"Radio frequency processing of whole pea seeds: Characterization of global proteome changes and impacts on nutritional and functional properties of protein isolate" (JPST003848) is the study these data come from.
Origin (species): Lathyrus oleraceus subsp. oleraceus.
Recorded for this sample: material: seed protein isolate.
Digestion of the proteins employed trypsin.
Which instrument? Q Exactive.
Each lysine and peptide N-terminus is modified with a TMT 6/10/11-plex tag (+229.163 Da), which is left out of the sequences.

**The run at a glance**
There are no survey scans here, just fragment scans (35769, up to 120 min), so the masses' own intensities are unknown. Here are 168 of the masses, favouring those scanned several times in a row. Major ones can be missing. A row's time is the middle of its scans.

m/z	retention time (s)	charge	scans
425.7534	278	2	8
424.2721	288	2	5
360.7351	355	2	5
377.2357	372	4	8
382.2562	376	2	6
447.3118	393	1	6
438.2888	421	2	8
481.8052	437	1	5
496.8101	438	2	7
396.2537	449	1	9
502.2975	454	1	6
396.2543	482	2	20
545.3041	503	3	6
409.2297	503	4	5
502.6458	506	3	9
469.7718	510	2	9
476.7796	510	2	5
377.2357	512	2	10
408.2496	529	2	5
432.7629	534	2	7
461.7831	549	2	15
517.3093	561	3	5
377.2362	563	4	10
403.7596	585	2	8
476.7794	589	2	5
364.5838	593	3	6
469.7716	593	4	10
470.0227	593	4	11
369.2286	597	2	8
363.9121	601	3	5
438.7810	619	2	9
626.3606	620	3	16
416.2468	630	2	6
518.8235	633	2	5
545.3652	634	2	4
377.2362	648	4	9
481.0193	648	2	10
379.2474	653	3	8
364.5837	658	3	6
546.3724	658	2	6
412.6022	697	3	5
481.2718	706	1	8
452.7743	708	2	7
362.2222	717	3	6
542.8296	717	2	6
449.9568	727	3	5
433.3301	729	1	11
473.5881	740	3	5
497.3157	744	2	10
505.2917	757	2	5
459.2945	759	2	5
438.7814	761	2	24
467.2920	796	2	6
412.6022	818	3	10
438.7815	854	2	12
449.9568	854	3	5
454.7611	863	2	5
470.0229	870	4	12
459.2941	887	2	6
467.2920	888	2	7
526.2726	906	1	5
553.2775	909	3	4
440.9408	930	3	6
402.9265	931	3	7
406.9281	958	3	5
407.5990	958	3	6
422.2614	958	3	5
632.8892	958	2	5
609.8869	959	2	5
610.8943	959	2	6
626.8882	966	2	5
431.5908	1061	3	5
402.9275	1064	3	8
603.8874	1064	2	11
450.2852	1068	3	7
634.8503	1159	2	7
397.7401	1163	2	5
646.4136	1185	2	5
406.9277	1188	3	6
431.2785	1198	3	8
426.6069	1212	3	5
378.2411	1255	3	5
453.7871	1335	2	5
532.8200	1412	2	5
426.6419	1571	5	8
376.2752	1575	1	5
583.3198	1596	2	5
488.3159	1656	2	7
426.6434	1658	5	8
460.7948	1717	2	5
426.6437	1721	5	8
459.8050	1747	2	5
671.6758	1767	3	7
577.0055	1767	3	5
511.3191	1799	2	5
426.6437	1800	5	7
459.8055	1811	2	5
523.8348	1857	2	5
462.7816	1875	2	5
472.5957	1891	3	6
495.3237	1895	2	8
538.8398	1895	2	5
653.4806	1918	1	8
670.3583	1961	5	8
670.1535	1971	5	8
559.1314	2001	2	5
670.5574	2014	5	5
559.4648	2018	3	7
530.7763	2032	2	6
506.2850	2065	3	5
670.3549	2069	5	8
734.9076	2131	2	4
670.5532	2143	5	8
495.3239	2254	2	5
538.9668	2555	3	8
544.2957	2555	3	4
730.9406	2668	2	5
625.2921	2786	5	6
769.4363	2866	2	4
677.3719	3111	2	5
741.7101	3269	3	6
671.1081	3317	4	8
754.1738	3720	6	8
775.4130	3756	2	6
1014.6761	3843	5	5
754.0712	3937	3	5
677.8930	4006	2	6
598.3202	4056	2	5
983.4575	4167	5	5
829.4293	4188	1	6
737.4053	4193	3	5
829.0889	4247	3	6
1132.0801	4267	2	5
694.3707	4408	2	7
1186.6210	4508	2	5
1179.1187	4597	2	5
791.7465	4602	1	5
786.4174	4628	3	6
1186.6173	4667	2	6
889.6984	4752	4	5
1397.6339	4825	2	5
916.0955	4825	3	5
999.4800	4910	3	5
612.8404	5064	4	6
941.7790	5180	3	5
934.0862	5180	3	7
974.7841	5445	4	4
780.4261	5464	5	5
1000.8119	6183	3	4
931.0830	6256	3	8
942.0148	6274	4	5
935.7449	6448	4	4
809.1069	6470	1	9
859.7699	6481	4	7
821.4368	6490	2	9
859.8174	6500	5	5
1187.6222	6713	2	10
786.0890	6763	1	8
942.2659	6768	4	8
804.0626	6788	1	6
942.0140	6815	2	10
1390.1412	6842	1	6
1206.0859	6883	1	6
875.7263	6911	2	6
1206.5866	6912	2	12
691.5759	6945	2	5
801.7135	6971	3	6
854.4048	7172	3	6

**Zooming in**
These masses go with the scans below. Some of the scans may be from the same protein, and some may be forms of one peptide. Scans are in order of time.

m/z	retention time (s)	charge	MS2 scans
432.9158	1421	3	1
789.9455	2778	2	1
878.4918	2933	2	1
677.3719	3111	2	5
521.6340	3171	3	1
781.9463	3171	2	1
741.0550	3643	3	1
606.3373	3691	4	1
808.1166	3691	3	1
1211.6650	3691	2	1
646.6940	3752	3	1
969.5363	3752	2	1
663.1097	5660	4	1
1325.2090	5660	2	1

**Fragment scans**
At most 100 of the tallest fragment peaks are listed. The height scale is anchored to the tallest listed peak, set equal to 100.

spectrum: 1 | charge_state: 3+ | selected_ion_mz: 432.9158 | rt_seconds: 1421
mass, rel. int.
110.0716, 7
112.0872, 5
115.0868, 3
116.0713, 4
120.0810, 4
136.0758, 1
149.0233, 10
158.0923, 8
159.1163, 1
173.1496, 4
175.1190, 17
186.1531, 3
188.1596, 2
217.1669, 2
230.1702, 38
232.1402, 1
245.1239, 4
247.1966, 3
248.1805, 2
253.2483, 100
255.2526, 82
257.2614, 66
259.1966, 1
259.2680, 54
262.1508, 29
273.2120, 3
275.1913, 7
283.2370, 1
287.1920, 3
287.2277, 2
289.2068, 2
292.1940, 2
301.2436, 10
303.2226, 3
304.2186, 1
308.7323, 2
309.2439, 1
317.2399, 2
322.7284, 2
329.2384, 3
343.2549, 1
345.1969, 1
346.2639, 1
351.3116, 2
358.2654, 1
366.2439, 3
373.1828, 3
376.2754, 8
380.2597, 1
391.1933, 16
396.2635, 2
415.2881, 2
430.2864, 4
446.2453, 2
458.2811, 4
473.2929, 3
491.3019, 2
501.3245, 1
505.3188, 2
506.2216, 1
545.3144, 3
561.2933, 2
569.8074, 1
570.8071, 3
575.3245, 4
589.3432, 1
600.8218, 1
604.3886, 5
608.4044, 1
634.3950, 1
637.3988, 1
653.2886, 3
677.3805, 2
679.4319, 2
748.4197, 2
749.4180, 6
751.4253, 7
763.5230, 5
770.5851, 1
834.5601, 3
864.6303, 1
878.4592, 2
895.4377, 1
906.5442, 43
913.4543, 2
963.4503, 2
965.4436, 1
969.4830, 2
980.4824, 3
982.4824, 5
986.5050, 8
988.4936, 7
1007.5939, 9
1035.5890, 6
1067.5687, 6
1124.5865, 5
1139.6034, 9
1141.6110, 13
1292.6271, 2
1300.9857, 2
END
Match: GKFDESR - 0.99
Protein: Enoyl-[acyl-carrier-protein] reductase [NADH], chloroplastic (KIW84_074015, A0A9D4VSL7)
Fragment assignments: {"immonium R-NH3": 112.0872, "immonium F": 120.0810, "y1-NH3": 158.0923, "y1": 175.1190, "tag ion": 230.1702, "y2-NH3": 245.1239, "a1": 259.1966, "y2": 262.1508, "b1": 287.1920, "b2(2+)": 322.7284, "y3-H2O": 373.1828, "y3": 391.1933, "b3(2+)": 396.2635, "y4": 506.2216, "y5": 653.2886, "a3": 763.5230, "b4": 906.5442, "a5": 1007.5939, "b5": 1035.5890}

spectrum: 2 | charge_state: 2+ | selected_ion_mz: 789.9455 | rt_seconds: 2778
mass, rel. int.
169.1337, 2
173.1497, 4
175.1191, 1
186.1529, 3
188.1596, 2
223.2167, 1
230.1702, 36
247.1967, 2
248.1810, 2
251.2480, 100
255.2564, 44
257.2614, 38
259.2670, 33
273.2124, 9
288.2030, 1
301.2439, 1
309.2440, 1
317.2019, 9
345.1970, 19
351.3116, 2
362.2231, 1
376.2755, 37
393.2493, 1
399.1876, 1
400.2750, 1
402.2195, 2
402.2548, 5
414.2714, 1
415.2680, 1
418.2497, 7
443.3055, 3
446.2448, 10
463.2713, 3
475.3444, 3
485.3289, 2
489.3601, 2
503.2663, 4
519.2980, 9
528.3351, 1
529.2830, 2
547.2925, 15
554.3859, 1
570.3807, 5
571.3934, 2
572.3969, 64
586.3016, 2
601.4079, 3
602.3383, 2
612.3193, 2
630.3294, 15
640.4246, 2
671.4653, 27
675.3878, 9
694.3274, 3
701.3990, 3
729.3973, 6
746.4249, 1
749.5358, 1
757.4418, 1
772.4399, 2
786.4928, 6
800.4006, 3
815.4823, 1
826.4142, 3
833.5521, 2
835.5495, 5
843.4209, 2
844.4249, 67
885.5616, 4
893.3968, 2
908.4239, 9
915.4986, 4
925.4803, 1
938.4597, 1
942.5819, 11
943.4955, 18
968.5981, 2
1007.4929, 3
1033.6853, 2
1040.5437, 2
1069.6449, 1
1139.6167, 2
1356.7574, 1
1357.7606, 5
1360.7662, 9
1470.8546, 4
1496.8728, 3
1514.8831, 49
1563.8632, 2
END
Match: DTTM(ox)VDVPVK - 0.99
Protein: Water stress and hypersensitive response domain-containing protein (KIW84_045346, A0A9D5AWM0)
Fragment assignments: {"tag ion": 230.1702, "a1": 317.2019, "b1": 345.1970, "y1": 376.2755, "a2": 418.2497, "b2": 446.2448, "y2": 475.3444, "a3": 519.2980, "b3-H2O": 529.2830, "b3": 547.2925, "y3-H2O": 554.3859, "y3": 572.3969, "b4-CH4SO": 630.3294, "y4": 671.4653, "b4": 694.3274, "b5-CH4SO": 729.3973, "y5": 786.4928, "b6-CH4SO": 844.4249, "y6": 885.5616, "b6": 908.4239, "b7-CH4SO": 943.4955, "y7-CH4SO": 968.5981, "b7": 1007.4929, "b8-CH4SO": 1040.5437, "y8-CH4SO": 1069.6449, "b9-CH4SO": 1139.6167}

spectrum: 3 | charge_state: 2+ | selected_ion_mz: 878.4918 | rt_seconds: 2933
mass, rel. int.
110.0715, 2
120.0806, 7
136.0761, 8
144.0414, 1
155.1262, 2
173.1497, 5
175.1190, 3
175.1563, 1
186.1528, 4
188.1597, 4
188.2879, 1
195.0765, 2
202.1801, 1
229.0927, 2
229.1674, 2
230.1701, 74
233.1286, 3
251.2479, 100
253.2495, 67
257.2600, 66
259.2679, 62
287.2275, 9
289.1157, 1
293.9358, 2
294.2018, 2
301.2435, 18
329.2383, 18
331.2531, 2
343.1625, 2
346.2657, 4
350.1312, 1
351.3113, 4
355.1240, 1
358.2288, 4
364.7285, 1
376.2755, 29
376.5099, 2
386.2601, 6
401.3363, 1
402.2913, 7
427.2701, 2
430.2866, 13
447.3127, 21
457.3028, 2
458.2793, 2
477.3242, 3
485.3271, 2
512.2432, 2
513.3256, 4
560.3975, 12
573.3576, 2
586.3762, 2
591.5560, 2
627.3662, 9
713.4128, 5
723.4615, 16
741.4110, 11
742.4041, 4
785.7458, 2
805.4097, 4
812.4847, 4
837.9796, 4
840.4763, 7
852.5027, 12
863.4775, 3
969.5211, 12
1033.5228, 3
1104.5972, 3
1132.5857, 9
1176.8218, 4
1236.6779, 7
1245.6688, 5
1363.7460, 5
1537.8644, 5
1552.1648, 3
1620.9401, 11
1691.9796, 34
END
Match: VTM(ox)NNVEYLAK - 0.99
Protein: Water stress and hypersensitive response domain-containing protein (KIW84_045346, A0A9D5AWM0)
Fragment assignments: {"immonium Y": 136.0761, "tag ion": 230.1701, "a1": 301.2435, "b1": 329.2383, "NVE internal": 343.1625, "y1": 376.2755, "a2": 402.2913, "b2": 430.2866, "y2": 447.3127, "b3-CH4SO": 513.3256, "y3": 560.3975, "b4-CH4SO": 627.3662, "y4": 723.4615, "b5-CH4SO": 741.4110, "b5": 805.4097, "b6-CH4SO": 840.4763, "y5": 852.5027, "b7-CH4SO": 969.5211, "b7": 1033.5228, "b8-CH4SO": 1132.5857, "b9-CH4SO": 1245.6688, "y10-CH4SO": 1363.7460}

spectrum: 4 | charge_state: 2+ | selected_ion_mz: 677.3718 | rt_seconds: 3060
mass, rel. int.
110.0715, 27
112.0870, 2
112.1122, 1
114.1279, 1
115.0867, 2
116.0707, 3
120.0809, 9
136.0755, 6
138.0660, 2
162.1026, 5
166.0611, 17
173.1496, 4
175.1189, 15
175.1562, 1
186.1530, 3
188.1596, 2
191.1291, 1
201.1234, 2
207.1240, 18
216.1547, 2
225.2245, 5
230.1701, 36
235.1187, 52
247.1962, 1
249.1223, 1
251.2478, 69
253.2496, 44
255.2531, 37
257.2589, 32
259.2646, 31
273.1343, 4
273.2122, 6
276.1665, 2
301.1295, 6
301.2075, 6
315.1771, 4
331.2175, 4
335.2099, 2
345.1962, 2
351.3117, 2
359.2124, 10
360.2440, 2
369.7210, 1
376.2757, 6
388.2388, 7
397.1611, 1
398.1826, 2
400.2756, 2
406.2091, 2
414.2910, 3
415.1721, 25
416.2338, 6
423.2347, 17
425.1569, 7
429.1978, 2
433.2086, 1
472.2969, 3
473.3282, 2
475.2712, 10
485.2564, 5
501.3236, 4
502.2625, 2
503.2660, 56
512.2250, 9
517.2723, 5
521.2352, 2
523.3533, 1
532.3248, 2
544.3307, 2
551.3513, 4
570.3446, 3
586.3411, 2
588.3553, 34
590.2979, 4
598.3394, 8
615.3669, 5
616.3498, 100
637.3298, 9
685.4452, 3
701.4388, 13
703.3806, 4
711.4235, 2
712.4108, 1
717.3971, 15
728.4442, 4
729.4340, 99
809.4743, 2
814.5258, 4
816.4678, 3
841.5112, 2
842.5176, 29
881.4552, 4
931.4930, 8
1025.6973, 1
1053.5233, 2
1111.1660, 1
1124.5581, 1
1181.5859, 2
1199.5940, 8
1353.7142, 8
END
Match: ASLTDVDFTR - 0.75; alternatively something unlisted - 0.25
Protein: Water stress and hypersensitive response domain-containing protein (KIW84_045346, A0A9D5AWM0), if the peptide is right
Fragment assignments: {"immonium R-NH3": 112.0870, "immonium F": 120.0809, "y1": 175.1189, "tag ion": 230.1701, "a1": 273.2122, "y2": 276.1665, "b1": 301.2075, "a2": 360.2440, "b2": 388.2388, "y3-NH3": 406.2091, "y3": 423.2347, "a3": 473.3282, "b3": 501.3236, "y4-NH3": 521.2352, "y5": 637.3298, "b5": 717.3971, "b6": 816.4678, "b7": 931.4930, "y9": 1053.5233, "prec": 1353.7142}

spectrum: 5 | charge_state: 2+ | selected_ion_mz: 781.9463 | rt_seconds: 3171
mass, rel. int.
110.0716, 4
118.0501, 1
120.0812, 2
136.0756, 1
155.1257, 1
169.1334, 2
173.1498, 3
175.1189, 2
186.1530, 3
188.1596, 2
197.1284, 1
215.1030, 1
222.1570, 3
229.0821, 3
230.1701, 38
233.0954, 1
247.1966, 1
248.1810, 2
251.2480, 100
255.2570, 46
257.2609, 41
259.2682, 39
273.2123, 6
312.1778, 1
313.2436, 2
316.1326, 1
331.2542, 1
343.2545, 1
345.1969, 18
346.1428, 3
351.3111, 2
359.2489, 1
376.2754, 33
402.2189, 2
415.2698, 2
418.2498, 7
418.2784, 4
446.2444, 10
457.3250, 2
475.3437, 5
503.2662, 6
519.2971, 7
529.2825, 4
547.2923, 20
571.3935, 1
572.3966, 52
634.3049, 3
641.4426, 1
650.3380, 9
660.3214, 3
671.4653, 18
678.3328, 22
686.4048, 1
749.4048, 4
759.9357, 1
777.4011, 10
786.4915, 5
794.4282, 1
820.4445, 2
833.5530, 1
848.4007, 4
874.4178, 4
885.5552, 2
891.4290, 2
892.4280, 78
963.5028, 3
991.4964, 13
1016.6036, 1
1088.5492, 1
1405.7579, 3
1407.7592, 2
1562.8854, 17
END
Relative to scan 2, the neutral mass is about 16.00 Da lighter. Recurring here: scan 2's b2, b3, y1, y2, y3, y4, y5 and y6. Shifted by that mass: that scan's b4 to 678.3328, b6 to 892.4280, b7 to 991.4964.
Match: DTTMVDVPVK - 0.99
Protein: Water stress and hypersensitive response domain-containing protein (KIW84_045346, A0A9D5AWM0)
Fragment assignments: {"VP-CO internal": 169.1334, "VP internal": 197.1284, "VD internal": 215.1030, "tag ion": 230.1701, "TM internal": 233.0954, "b1": 345.1969, "MVD internal": 346.1428, "y1-NH3": 359.2489, "y1": 376.2754, "a2": 418.2498, "b2": 446.2444, "y2": 475.3437, "a3": 519.2971, "b3-H2O": 529.2825, "b3": 547.2923, "y3": 572.3966, "a4": 650.3380, "b4-H2O": 660.3214, "y4": 671.4653, "b4": 678.3328, "a5": 749.4048, "b5": 777.4011, "y5": 786.4915, "b6-H2O": 874.4178, "y6": 885.5552, "b6": 892.4280, "a7": 963.5028, "b7": 991.4964, "y7": 1016.6036, "b8": 1088.5492, "prec": 1562.8854}

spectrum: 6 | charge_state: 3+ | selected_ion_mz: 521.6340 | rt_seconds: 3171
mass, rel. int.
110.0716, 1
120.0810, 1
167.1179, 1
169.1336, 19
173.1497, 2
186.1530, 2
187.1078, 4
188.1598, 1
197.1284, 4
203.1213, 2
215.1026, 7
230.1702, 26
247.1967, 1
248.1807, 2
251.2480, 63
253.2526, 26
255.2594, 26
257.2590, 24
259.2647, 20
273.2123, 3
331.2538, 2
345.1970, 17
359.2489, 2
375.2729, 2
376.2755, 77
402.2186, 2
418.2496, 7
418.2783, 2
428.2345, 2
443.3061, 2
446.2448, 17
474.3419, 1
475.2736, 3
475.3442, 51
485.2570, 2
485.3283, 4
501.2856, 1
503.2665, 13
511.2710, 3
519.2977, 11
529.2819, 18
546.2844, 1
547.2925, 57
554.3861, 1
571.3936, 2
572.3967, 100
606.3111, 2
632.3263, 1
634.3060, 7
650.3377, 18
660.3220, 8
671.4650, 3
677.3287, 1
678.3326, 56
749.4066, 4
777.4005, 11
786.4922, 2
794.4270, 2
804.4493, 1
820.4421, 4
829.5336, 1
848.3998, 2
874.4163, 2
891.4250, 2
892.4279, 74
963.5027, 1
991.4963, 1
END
The same neutral mass as scan 5, in a different charge state and at about the same time. Recurring here: scan 5's b5, b6, b7, y1, y2, y3, y4 and y5.
Match: DTTMVDVPVK - 0.99
Protein: Water stress and hypersensitive response domain-containing protein (KIW84_045346, A0A9D5AWM0)
Fragment assignments: {"VP-CO internal": 169.1336, "VD-CO internal": 187.1078, "VP internal": 197.1284, "VD internal": 215.1026, "tag ion": 230.1702, "b1": 345.1970, "y1-NH3": 359.2489, "y1": 376.2755, "a2": 418.2496, "b2-H2O": 428.2345, "b2": 446.2448, "y2": 475.3442, "a3": 519.2977, "b3-H2O": 529.2819, "b3": 547.2925, "y3-H2O": 554.3861, "y3": 572.3967, "a4": 650.3377, "b4-H2O": 660.3220, "y4": 671.4650, "b4": 678.3326, "a5": 749.4066, "b5": 777.4005, "y5": 786.4922, "b6-H2O": 874.4163, "b6": 892.4279, "a7": 963.5027, "b7": 991.4963}

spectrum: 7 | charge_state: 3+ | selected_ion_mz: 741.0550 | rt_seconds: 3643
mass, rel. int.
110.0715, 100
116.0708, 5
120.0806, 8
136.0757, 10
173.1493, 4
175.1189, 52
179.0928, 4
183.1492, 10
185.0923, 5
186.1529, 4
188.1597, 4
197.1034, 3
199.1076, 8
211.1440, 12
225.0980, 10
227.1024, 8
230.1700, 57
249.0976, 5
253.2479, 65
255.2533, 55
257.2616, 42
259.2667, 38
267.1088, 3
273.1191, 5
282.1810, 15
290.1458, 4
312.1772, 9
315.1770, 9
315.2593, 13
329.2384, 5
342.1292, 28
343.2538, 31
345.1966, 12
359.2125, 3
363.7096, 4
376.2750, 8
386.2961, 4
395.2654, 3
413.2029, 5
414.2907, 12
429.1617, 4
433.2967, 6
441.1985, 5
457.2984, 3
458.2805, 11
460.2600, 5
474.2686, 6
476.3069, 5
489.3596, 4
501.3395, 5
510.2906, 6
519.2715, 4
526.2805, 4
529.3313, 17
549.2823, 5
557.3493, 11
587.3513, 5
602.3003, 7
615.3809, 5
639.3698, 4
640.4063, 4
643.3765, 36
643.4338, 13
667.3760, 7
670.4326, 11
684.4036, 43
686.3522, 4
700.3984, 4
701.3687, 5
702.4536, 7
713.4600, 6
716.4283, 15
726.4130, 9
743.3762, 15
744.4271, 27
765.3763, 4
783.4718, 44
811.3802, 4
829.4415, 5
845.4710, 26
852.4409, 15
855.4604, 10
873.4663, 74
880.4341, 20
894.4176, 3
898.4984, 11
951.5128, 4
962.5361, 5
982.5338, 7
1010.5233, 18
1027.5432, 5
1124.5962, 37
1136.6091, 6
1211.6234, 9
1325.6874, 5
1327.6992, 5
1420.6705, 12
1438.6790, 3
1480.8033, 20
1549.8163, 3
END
Match: LWNTEHSPEDVPLALDR - 0.99
Protein: NADPH-dependent aldo-keto reductase (KIW84_043342, A0A9D4XDK1)
Fragment assignments: {"immonium H": 110.0715, "y1": 175.1189, "PL-CO internal": 183.1492, "SP internal": 185.0923, "HS-CO internal": 197.1034, "PE-CO internal": 199.1076, "PL internal": 211.1440, "HS internal": 225.0980, "PE internal": 227.1024, "tag ion": 230.1700, "EH-H2O internal": 249.0976, "EH internal": 267.1088, "y2-NH3": 273.1191, "PLA internal": 282.1810, "y2": 290.1458, "a1": 315.2593, "PED internal": 342.1292, "b1": 343.2538, "PLAL internal": 395.2654, "SPED internal": 429.1617, "PEDV internal": 441.1985, "y4": 474.2686, "a2": 501.3395, "PLALD internal": 510.2906, "b2": 529.3313, "b7(2+)": 549.2823, "y5": 587.3513, "a3": 615.3809, "b3": 643.3765, "y6-NH3": 667.3760, "y6": 684.4036, "a4": 716.4283, "b4-H2O": 726.4130, "b4": 744.4271, "y7": 783.4718, "a5": 845.4710, "b5-H2O": 855.4604, "b5": 873.4663, "y8": 898.4984, "a6": 982.5338, "b6": 1010.5233, "y9": 1027.5432, "y10": 1124.5962, "y11": 1211.6234, "b10-H2O": 1420.6705, "b10": 1438.6790}
Another precursor seems to contribute: DLVIYEMNVR, 2+, precursor 740.91. Ions: b2 458.2805, y4 519.2715, b3 557.3493, b4 670.4326, y6 811.3802, b6 962.5361, y9 1136.6091

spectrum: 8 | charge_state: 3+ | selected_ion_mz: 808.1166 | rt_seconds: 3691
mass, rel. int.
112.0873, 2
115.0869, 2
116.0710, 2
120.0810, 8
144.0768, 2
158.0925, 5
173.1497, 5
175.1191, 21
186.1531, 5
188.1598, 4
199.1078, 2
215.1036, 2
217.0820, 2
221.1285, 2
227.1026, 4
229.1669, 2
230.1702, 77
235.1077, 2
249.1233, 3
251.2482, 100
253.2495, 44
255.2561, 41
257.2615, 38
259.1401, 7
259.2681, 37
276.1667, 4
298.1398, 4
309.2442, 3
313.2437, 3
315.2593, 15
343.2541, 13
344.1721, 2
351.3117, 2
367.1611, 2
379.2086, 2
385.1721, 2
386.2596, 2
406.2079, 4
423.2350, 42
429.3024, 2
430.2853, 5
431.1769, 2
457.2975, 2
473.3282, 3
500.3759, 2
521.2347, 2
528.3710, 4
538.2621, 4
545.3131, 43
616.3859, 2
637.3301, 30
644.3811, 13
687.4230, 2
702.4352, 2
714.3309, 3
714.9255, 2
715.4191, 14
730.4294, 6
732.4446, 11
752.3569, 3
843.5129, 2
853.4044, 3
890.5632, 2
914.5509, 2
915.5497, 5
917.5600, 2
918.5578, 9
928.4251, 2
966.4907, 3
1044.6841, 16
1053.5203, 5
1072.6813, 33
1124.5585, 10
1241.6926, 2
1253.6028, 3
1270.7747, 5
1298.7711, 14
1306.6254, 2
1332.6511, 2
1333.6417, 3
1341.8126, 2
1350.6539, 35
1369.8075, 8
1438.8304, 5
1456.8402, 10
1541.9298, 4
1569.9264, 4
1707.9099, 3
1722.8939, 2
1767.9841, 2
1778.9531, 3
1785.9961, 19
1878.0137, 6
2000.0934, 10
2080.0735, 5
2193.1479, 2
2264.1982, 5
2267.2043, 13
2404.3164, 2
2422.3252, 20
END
Match: ISDVAKPEASLTDVDFTR - 0.99
Protein: Water stress and hypersensitive response domain-containing protein (KIW84_045346, A0A9D5AWM0)
Fragment assignments: {"immonium R-NH3": 112.0873, "immonium F": 120.0810, "y1-NH3": 158.0925, "y1": 175.1191, "PE-CO internal": 199.1078, "DV internal": 215.1036, "TD internal": 217.0820, "FT-CO internal": 221.1285, "PE internal": 227.1026, "tag ion": 230.1702, "FT internal": 249.1233, "y2-NH3": 259.1401, "y2": 276.1667, "PEA internal": 298.1398, "a1": 315.2593, "b1": 343.2541, "PEAS internal": 385.1721, "y3-NH3": 406.2079, "y3": 423.2350, "AK internal": 429.3024, "b2": 430.2853, "TDVD internal": 431.1769, "y4-NH3": 521.2347, "VAK internal": 528.3710, "y4": 538.2621, "b3": 545.3131, "a4": 616.3859, "y5": 637.3301, "b4": 644.3811, "a5": 687.4230, "b5": 715.4191, "y6": 752.3569, "y7": 853.4044, "y8": 966.4907, "a6": 1044.6841, "y9": 1053.5203, "b6": 1072.6813, "y10": 1124.5585, "y11": 1253.6028, "a8": 1270.7747, "b8": 1298.7711, "y12-H2O": 1332.6511, "a9": 1341.8126, "y12": 1350.6539, "b9": 1369.8075, "b10-H2O": 1438.8304, "b10": 1456.8402, "a11": 1541.9298, "b11": 1569.9264, "y13": 1707.9099, "b13-H2O": 1767.9841, "y14": 1778.9531, "b13": 1785.9961, "y15": 1878.0137, "b15": 2000.0934, "y17": 2080.0735, "prec": 2422.3252}

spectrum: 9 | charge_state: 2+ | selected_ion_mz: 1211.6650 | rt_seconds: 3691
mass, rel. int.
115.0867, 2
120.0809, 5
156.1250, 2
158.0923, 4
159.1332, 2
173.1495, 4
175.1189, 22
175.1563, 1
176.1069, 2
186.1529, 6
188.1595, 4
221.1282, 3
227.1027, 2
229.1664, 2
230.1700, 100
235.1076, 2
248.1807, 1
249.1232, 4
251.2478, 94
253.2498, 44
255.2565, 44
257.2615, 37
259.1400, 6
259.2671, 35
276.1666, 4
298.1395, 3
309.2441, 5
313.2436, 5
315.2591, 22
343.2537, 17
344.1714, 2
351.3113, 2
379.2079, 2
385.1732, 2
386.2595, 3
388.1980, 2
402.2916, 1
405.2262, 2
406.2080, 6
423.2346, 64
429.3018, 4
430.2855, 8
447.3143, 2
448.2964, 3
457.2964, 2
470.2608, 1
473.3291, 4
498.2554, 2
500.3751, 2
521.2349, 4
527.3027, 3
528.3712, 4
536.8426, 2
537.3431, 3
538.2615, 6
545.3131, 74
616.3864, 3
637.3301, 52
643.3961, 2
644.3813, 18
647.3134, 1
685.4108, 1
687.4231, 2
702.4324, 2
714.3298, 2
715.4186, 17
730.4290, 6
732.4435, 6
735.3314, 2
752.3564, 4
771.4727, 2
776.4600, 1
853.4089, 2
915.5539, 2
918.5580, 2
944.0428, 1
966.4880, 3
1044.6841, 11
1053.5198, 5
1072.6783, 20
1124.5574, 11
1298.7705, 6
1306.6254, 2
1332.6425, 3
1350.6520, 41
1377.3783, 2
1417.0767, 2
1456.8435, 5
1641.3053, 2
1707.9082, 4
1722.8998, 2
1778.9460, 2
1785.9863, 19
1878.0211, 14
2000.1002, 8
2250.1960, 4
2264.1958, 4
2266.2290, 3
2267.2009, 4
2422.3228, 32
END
Same neutral mass as scan 8, in a different charge state and at about the same time. The peaks in common include scan 8's y7, y8, y9, y10, y12, y13, y14 and y15.
Match: ISDVAKPEASLTDVDFTR - 0.99
Protein: Water stress and hypersensitive response domain-containing protein (KIW84_045346, A0A9D5AWM0)
Fragment assignments: {"immonium F": 120.0809, "y1-NH3": 158.0923, "y1": 175.1189, "FT-CO internal": 221.1282, "PE internal": 227.1027, "tag ion": 230.1700, "FT internal": 249.1232, "y2-NH3": 259.1400, "y2": 276.1666, "PEA internal": 298.1395, "a1": 315.2591, "b1": 343.2537, "PEAS internal": 385.1732, "a2": 402.2916, "y3-H2O": 405.2262, "y3-NH3": 406.2080, "y3": 423.2346, "AK internal": 429.3018, "b2": 430.2855, "PEASL internal": 498.2554, "y4-NH3": 521.2349, "b3-H2O": 527.3027, "VAK internal": 528.3712, "y4": 538.2615, "b3": 545.3131, "a4": 616.3864, "y5": 637.3301, "DVAK internal": 643.3961, "b4": 644.3813, "b9(2+)": 685.4108, "a5": 687.4231, "b5": 715.4186, "y6-NH3": 735.3314, "y6": 752.3564, "b11-H2O(2+)": 776.4600, "y7": 853.4089, "y8": 966.4880, "a6": 1044.6841, "y9": 1053.5198, "b6": 1072.6783, "y10": 1124.5574, "b8": 1298.7705, "y12-H2O": 1332.6425, "y12": 1350.6520, "b10": 1456.8435, "y13": 1707.9082, "y14": 1778.9460, "b13": 1785.9863, "y15": 1878.0211, "b15": 2000.1002, "prec": 2422.3228}

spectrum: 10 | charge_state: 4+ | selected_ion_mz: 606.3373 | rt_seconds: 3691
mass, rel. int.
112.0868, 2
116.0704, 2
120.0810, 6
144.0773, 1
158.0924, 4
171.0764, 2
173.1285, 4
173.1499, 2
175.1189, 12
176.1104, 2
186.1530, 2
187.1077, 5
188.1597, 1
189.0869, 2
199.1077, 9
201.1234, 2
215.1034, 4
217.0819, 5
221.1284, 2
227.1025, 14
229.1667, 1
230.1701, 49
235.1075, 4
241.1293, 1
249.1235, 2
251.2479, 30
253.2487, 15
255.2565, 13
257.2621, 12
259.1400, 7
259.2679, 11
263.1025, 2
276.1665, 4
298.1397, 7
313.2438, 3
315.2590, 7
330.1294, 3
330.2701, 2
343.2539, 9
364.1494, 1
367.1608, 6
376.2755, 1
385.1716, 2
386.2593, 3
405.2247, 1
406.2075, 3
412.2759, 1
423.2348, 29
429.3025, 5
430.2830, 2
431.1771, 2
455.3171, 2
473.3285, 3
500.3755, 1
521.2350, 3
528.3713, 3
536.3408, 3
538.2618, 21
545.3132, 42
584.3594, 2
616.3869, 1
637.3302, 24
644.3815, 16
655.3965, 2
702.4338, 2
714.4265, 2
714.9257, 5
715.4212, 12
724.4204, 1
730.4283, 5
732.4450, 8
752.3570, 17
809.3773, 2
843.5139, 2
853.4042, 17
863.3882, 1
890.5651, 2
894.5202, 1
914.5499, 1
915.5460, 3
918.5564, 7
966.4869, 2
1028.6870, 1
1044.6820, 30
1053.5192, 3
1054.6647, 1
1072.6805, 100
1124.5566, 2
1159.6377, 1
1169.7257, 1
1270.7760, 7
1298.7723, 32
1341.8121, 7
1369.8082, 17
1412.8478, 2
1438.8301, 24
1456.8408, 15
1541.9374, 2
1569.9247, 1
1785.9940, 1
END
The same neutral mass as scan 9, in a different charge state and at about the same time. The peaks in common include scan 9's y3, y4, y5, y6, y7, y8, y9 and y10.
Match: ISDVAKPEASLTDVDFTR - 0.99
Protein: Water stress and hypersensitive response domain-containing protein (KIW84_045346, A0A9D5AWM0)
Fragment assignments: {"immonium R-NH3": 112.0868, "immonium F": 120.0810, "y1-NH3": 158.0924, "SL-CO internal": 173.1285, "y1": 175.1189, "DV-CO internal": 187.1077, "TD-CO internal": 189.0869, "PE-CO internal": 199.1077, "SL internal": 201.1234, "DV internal": 215.1034, "TD internal": 217.0819, "FT-CO internal": 221.1284, "PE internal": 227.1025, "tag ion": 230.1701, "DF-CO internal": 235.1075, "FT internal": 249.1235, "y2-NH3": 259.1400, "DF internal": 263.1025, "y2": 276.1665, "PEA internal": 298.1397, "a1": 315.2590, "DVD internal": 330.1294, "b1": 343.2539, "DFT internal": 364.1494, "PEAS internal": 385.1716, "y3-H2O": 405.2247, "y3-NH3": 406.2075, "b2-H2O": 412.2759, "y3": 423.2348, "AK internal": 429.3025, "b2": 430.2830, "TDVD internal": 431.1771, "KP internal": 455.3171, "y4-NH3": 521.2350, "VAK internal": 528.3713, "y4": 538.2618, "b3": 545.3132, "KPE internal": 584.3594, "a4": 616.3869, "y5": 637.3302, "b4": 644.3815, "AKPE internal": 655.3965, "b5": 715.4212, "y6": 752.3570, "y7": 853.4042, "y8": 966.4869, "a6": 1044.6820, "y9": 1053.5192, "b6-H2O": 1054.6647, "b6": 1072.6805, "y10": 1124.5566, "b7": 1169.7257, "a8": 1270.7760, "b8": 1298.7723, "a9": 1341.8121, "b9": 1369.8082, "b10-H2O": 1438.8301, "b10": 1456.8408, "a11": 1541.9374, "b11": 1569.9247, "b13": 1785.9940}

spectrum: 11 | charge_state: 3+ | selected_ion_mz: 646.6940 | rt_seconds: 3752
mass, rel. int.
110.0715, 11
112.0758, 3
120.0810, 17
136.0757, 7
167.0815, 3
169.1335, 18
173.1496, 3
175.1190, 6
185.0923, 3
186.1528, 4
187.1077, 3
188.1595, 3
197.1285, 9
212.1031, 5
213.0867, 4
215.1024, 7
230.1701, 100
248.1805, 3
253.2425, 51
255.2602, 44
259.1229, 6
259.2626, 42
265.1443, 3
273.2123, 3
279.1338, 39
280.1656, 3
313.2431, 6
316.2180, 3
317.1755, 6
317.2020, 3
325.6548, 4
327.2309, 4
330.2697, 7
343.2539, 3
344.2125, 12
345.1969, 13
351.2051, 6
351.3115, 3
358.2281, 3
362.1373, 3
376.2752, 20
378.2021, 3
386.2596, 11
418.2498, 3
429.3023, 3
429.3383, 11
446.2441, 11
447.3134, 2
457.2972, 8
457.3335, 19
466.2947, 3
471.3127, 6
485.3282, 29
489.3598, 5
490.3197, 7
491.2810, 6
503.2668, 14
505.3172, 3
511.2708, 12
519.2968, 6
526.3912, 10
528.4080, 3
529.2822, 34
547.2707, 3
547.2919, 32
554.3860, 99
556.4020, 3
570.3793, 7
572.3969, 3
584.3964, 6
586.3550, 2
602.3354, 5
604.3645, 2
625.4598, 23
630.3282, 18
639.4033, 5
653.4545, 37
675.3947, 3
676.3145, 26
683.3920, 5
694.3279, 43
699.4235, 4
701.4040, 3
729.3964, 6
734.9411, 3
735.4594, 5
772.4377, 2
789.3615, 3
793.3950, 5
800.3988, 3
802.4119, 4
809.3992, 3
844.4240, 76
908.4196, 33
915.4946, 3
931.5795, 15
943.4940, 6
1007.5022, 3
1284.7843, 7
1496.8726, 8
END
Relative to scan 2, this peptide measures about 359.18 Da heavier. The peaks in common include scan 2's b1, b2, b3, b4 and b6. Shifted by that mass: scan 2's y1 to 735.4594 (y4 here), y3 to 931.5795 (y6 here).
Match: DTTM(ox)VDVPVKVPY - 0.99
Protein: Water stress and hypersensitive response domain-containing protein (KIW84_045346, A0A9D5AWM0)
Fragment assignments: {"immonium Y": 136.0757, "tag ion": 230.1701, "y2": 279.1338, "a1": 317.2020, "b1": 345.1969, "M(ox)VD internal": 362.1373, "y3": 378.2021, "a2": 418.2498, "b2": 446.2441, "y6(2+)": 466.2947, "a3": 519.2968, "b3-H2O": 529.2822, "b3": 547.2919, "PVK internal": 554.3860, "VKV internal": 556.4020, "b4-CH4SO": 630.3282, "VPVK internal": 653.4545, "b4-H2O": 676.3145, "b4": 694.3279, "b5-CH4SO": 729.3964, "y4": 735.4594, "b5": 793.3950, "b6-CH4SO": 844.4240, "b6": 908.4196, "y6": 931.5795, "b7-CH4SO": 943.4940, "b10-CH4SO": 1496.8726}

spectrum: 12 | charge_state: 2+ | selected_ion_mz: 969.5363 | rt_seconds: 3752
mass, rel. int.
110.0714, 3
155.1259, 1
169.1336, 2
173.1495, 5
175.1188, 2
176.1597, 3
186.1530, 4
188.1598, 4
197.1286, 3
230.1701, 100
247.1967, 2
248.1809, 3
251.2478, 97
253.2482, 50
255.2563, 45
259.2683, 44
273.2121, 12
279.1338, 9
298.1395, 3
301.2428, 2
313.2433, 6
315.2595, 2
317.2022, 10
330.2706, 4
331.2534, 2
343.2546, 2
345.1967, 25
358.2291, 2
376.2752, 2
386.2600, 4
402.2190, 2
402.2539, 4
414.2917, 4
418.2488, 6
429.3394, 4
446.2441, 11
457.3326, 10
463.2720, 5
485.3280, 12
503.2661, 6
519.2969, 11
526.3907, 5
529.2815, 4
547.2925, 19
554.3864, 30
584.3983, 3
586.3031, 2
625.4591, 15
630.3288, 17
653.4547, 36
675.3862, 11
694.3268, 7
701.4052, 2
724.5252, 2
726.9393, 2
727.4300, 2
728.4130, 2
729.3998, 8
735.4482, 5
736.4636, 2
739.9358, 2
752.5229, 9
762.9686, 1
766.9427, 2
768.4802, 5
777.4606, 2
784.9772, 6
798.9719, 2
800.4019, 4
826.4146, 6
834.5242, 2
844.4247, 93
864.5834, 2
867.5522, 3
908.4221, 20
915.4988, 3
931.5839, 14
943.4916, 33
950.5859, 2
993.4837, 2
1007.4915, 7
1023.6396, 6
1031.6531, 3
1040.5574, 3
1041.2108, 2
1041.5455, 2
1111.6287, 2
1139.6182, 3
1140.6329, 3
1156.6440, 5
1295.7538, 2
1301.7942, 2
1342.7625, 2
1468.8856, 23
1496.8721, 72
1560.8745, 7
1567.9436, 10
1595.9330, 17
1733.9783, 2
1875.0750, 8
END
The same neutral mass as scan 11, at another charge and at about the same time. Recurring here: scan 11's b1, b2, b3, b4, b6, y2 and y6.
Match: DTTM(ox)VDVPVKVPY - 0.90
Protein: Water stress and hypersensitive response domain-containing protein (KIW84_045346, A0A9D5AWM0)
Fragment assignments: {"tag ion": 230.1701, "y2": 279.1338, "a1": 317.2022, "b1": 345.1967, "a2": 418.2488, "b2": 446.2441, "a3": 519.2969, "b3-H2O": 529.2815, "b3": 547.2925, "b4-CH4SO": 630.3288, "b4": 694.3268, "b5-CH4SO": 729.3998, "y5": 834.5242, "b6-CH4SO": 844.4247, "b6": 908.4221, "y6": 931.5839, "b7-CH4SO": 943.4916, "b7": 1007.4915, "b9-CH4SO": 1139.6182, "b10-CH4SO": 1496.8721, "b10": 1560.8745, "b11-CH4SO": 1595.9330}

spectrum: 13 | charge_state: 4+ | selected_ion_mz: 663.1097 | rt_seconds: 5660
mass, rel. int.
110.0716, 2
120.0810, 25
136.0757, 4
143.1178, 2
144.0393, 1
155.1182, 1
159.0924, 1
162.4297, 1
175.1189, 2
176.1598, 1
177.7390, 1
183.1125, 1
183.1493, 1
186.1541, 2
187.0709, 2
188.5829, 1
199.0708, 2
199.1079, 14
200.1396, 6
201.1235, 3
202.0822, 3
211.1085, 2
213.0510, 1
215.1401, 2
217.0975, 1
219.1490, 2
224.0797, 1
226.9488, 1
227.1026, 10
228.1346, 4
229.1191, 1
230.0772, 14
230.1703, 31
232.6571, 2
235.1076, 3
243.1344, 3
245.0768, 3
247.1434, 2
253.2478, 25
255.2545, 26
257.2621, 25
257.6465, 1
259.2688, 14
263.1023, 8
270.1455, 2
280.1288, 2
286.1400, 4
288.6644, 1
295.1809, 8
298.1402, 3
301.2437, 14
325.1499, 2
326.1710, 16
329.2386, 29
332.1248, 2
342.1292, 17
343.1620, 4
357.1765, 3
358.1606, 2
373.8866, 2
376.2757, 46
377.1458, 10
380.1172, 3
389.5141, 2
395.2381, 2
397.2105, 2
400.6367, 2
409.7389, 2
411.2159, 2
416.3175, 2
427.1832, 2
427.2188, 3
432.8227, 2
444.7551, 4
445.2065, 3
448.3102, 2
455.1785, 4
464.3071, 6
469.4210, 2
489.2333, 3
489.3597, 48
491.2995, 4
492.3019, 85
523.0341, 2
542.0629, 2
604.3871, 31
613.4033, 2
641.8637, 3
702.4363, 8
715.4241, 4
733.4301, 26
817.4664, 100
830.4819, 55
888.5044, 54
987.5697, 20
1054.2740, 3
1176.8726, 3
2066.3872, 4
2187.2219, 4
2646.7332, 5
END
Match: VYPLDAVFDNLEDVPEDIK - 0.99
Protein: Enoyl-[acyl-carrier-protein] reductase [NADH], chloroplastic (KIW84_074015, A0A9D4VSL7)
Fragment assignments: {"immonium F": 120.0810, "immonium Y": 136.0757, "DA internal": 187.0709, "PE-CO internal": 199.1079, "NL-CO internal": 200.1396, "LD-CO internal": 201.1235, "DN-CO internal": 202.0822, "LE-CO internal": 215.1401, "VF-CO internal": 219.1490, "PE internal": 227.1026, "NL internal": 228.1346, "LD internal": 229.1191, "DN internal": 230.0772, "tag ion": 230.1703, "FD-CO internal": 235.1076, "LE internal": 243.1344, "ED internal": 245.0768, "VF internal": 247.1434, "FD internal": 263.1023, "DAV internal": 286.1400, "a1": 301.2437, "PLD internal": 326.1710, "b1": 329.2386, "PED internal": 342.1292, "DNL internal": 343.1620, "NLE internal": 357.1765, "LED internal": 358.1606, "y1": 376.2757, "FDN internal": 377.1458, "PLDA internal": 397.2105, "a2": 464.3071, "YPLD internal": 489.2333, "y2": 489.3597, "b2": 492.3019, "y3": 604.3871, "b4": 702.4363, "y4-H2O": 715.4241, "y4": 733.4301, "b5": 817.4664, "y5": 830.4819, "b6": 888.5044, "b7": 987.5697}

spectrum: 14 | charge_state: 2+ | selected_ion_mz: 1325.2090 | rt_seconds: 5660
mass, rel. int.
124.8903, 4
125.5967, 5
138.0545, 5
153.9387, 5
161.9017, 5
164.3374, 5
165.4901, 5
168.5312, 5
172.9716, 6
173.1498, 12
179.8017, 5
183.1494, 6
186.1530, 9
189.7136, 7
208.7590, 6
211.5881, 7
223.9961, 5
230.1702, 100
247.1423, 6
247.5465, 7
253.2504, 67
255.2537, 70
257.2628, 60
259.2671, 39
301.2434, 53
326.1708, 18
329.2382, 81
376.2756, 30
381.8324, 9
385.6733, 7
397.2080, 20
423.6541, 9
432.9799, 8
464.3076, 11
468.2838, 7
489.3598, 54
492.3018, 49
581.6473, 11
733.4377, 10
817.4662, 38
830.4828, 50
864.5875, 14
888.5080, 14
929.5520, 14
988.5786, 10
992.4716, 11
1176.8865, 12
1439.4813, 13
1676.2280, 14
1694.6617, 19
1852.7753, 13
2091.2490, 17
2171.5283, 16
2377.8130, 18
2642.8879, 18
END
The same neutral mass as scan 13, at another charge and at about the same time. Shared peaks include that scan's b1, b2, b5, b6, y1, y2 and y5.
Match: VYPLDAVFDNLEDVPEDIK - 0.99
Protein: Enoyl-[acyl-carrier-protein] reductase [NADH], chloroplastic (KIW84_074015, A0A9D4VSL7)
Fragment assignments: {"tag ion": 230.1702, "a1": 301.2434, "PLD internal": 326.1708, "b1": 329.2382, "y1": 376.2756, "PLDA internal": 397.2080, "a2": 464.3076, "y2": 489.3598, "b2": 492.3018, "b5": 817.4662, "y5": 830.4828, "b6": 888.5080, "y6": 929.5520}

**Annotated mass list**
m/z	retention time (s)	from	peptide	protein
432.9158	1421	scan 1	GKFDESR	Enoyl-[acyl-carrier-protein] reductase [NADH], chloroplastic (A0A9D4VSL7)
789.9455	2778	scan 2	DTTM(ox)VDVPVK	Water stress and hypersensitive response domain-containing protein (A0A9D5AWM0)
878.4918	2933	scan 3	VTM(ox)NNVEYLAK	Water stress and hypersensitive response domain-containing protein (A0A9D5AWM0)
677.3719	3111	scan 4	ASLTDVDFTR (uncertain)	Water stress and hypersensitive response domain-containing protein (A0A9D5AWM0), if the peptide is right
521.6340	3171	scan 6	DTTMVDVPVK	Water stress and hypersensitive response domain-containing protein (A0A9D5AWM0)
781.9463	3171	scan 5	DTTMVDVPVK	Water stress and hypersensitive response domain-containing protein (A0A9D5AWM0)
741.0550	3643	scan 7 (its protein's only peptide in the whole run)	LWNTEHSPEDVPLALDR	NADPH-dependent aldo-keto reductase (A0A9D4XDK1) (rests on one peptide)
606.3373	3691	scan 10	ISDVAKPEASLTDVDFTR	Water stress and hypersensitive response domain-containing protein (A0A9D5AWM0)
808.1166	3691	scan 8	ISDVAKPEASLTDVDFTR	Water stress and hypersensitive response domain-containing protein (A0A9D5AWM0)
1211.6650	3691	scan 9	ISDVAKPEASLTDVDFTR	Water stress and hypersensitive response domain-containing protein (A0A9D5AWM0)
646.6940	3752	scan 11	DTTM(ox)VDVPVKVPY	Water stress and hypersensitive response domain-containing protein (A0A9D5AWM0)
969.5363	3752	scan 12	DTTM(ox)VDVPVKVPY	Water stress and hypersensitive response domain-containing protein (A0A9D5AWM0)
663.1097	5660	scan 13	VYPLDAVFDNLEDVPEDIK	Enoyl-[acyl-carrier-protein] reductase [NADH], chloroplastic (A0A9D4VSL7)
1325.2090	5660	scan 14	VYPLDAVFDNLEDVPEDIK	Enoyl-[acyl-carrier-protein] reductase [NADH], chloroplastic (A0A9D4VSL7)

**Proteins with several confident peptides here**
- Scans 1, 13 and 14: 2 peptides of Enoyl-[acyl-carrier-protein] reductase [NADH], chloroplastic (KIW84_074015, A0A9D4VSL7). These scans cover residues 141-147 and 160-178 of its 392 residues.
- Scans 2, 3, 5, 6, 8, 9, 10, 11 and 12: 4 peptides of Water stress and hypersensitive response domain-containing protein (KIW84_045346, A0A9D5AWM0). These scans cover residues 16-44 and 86-98 of its 148 residues. Scan 4 may belong here too.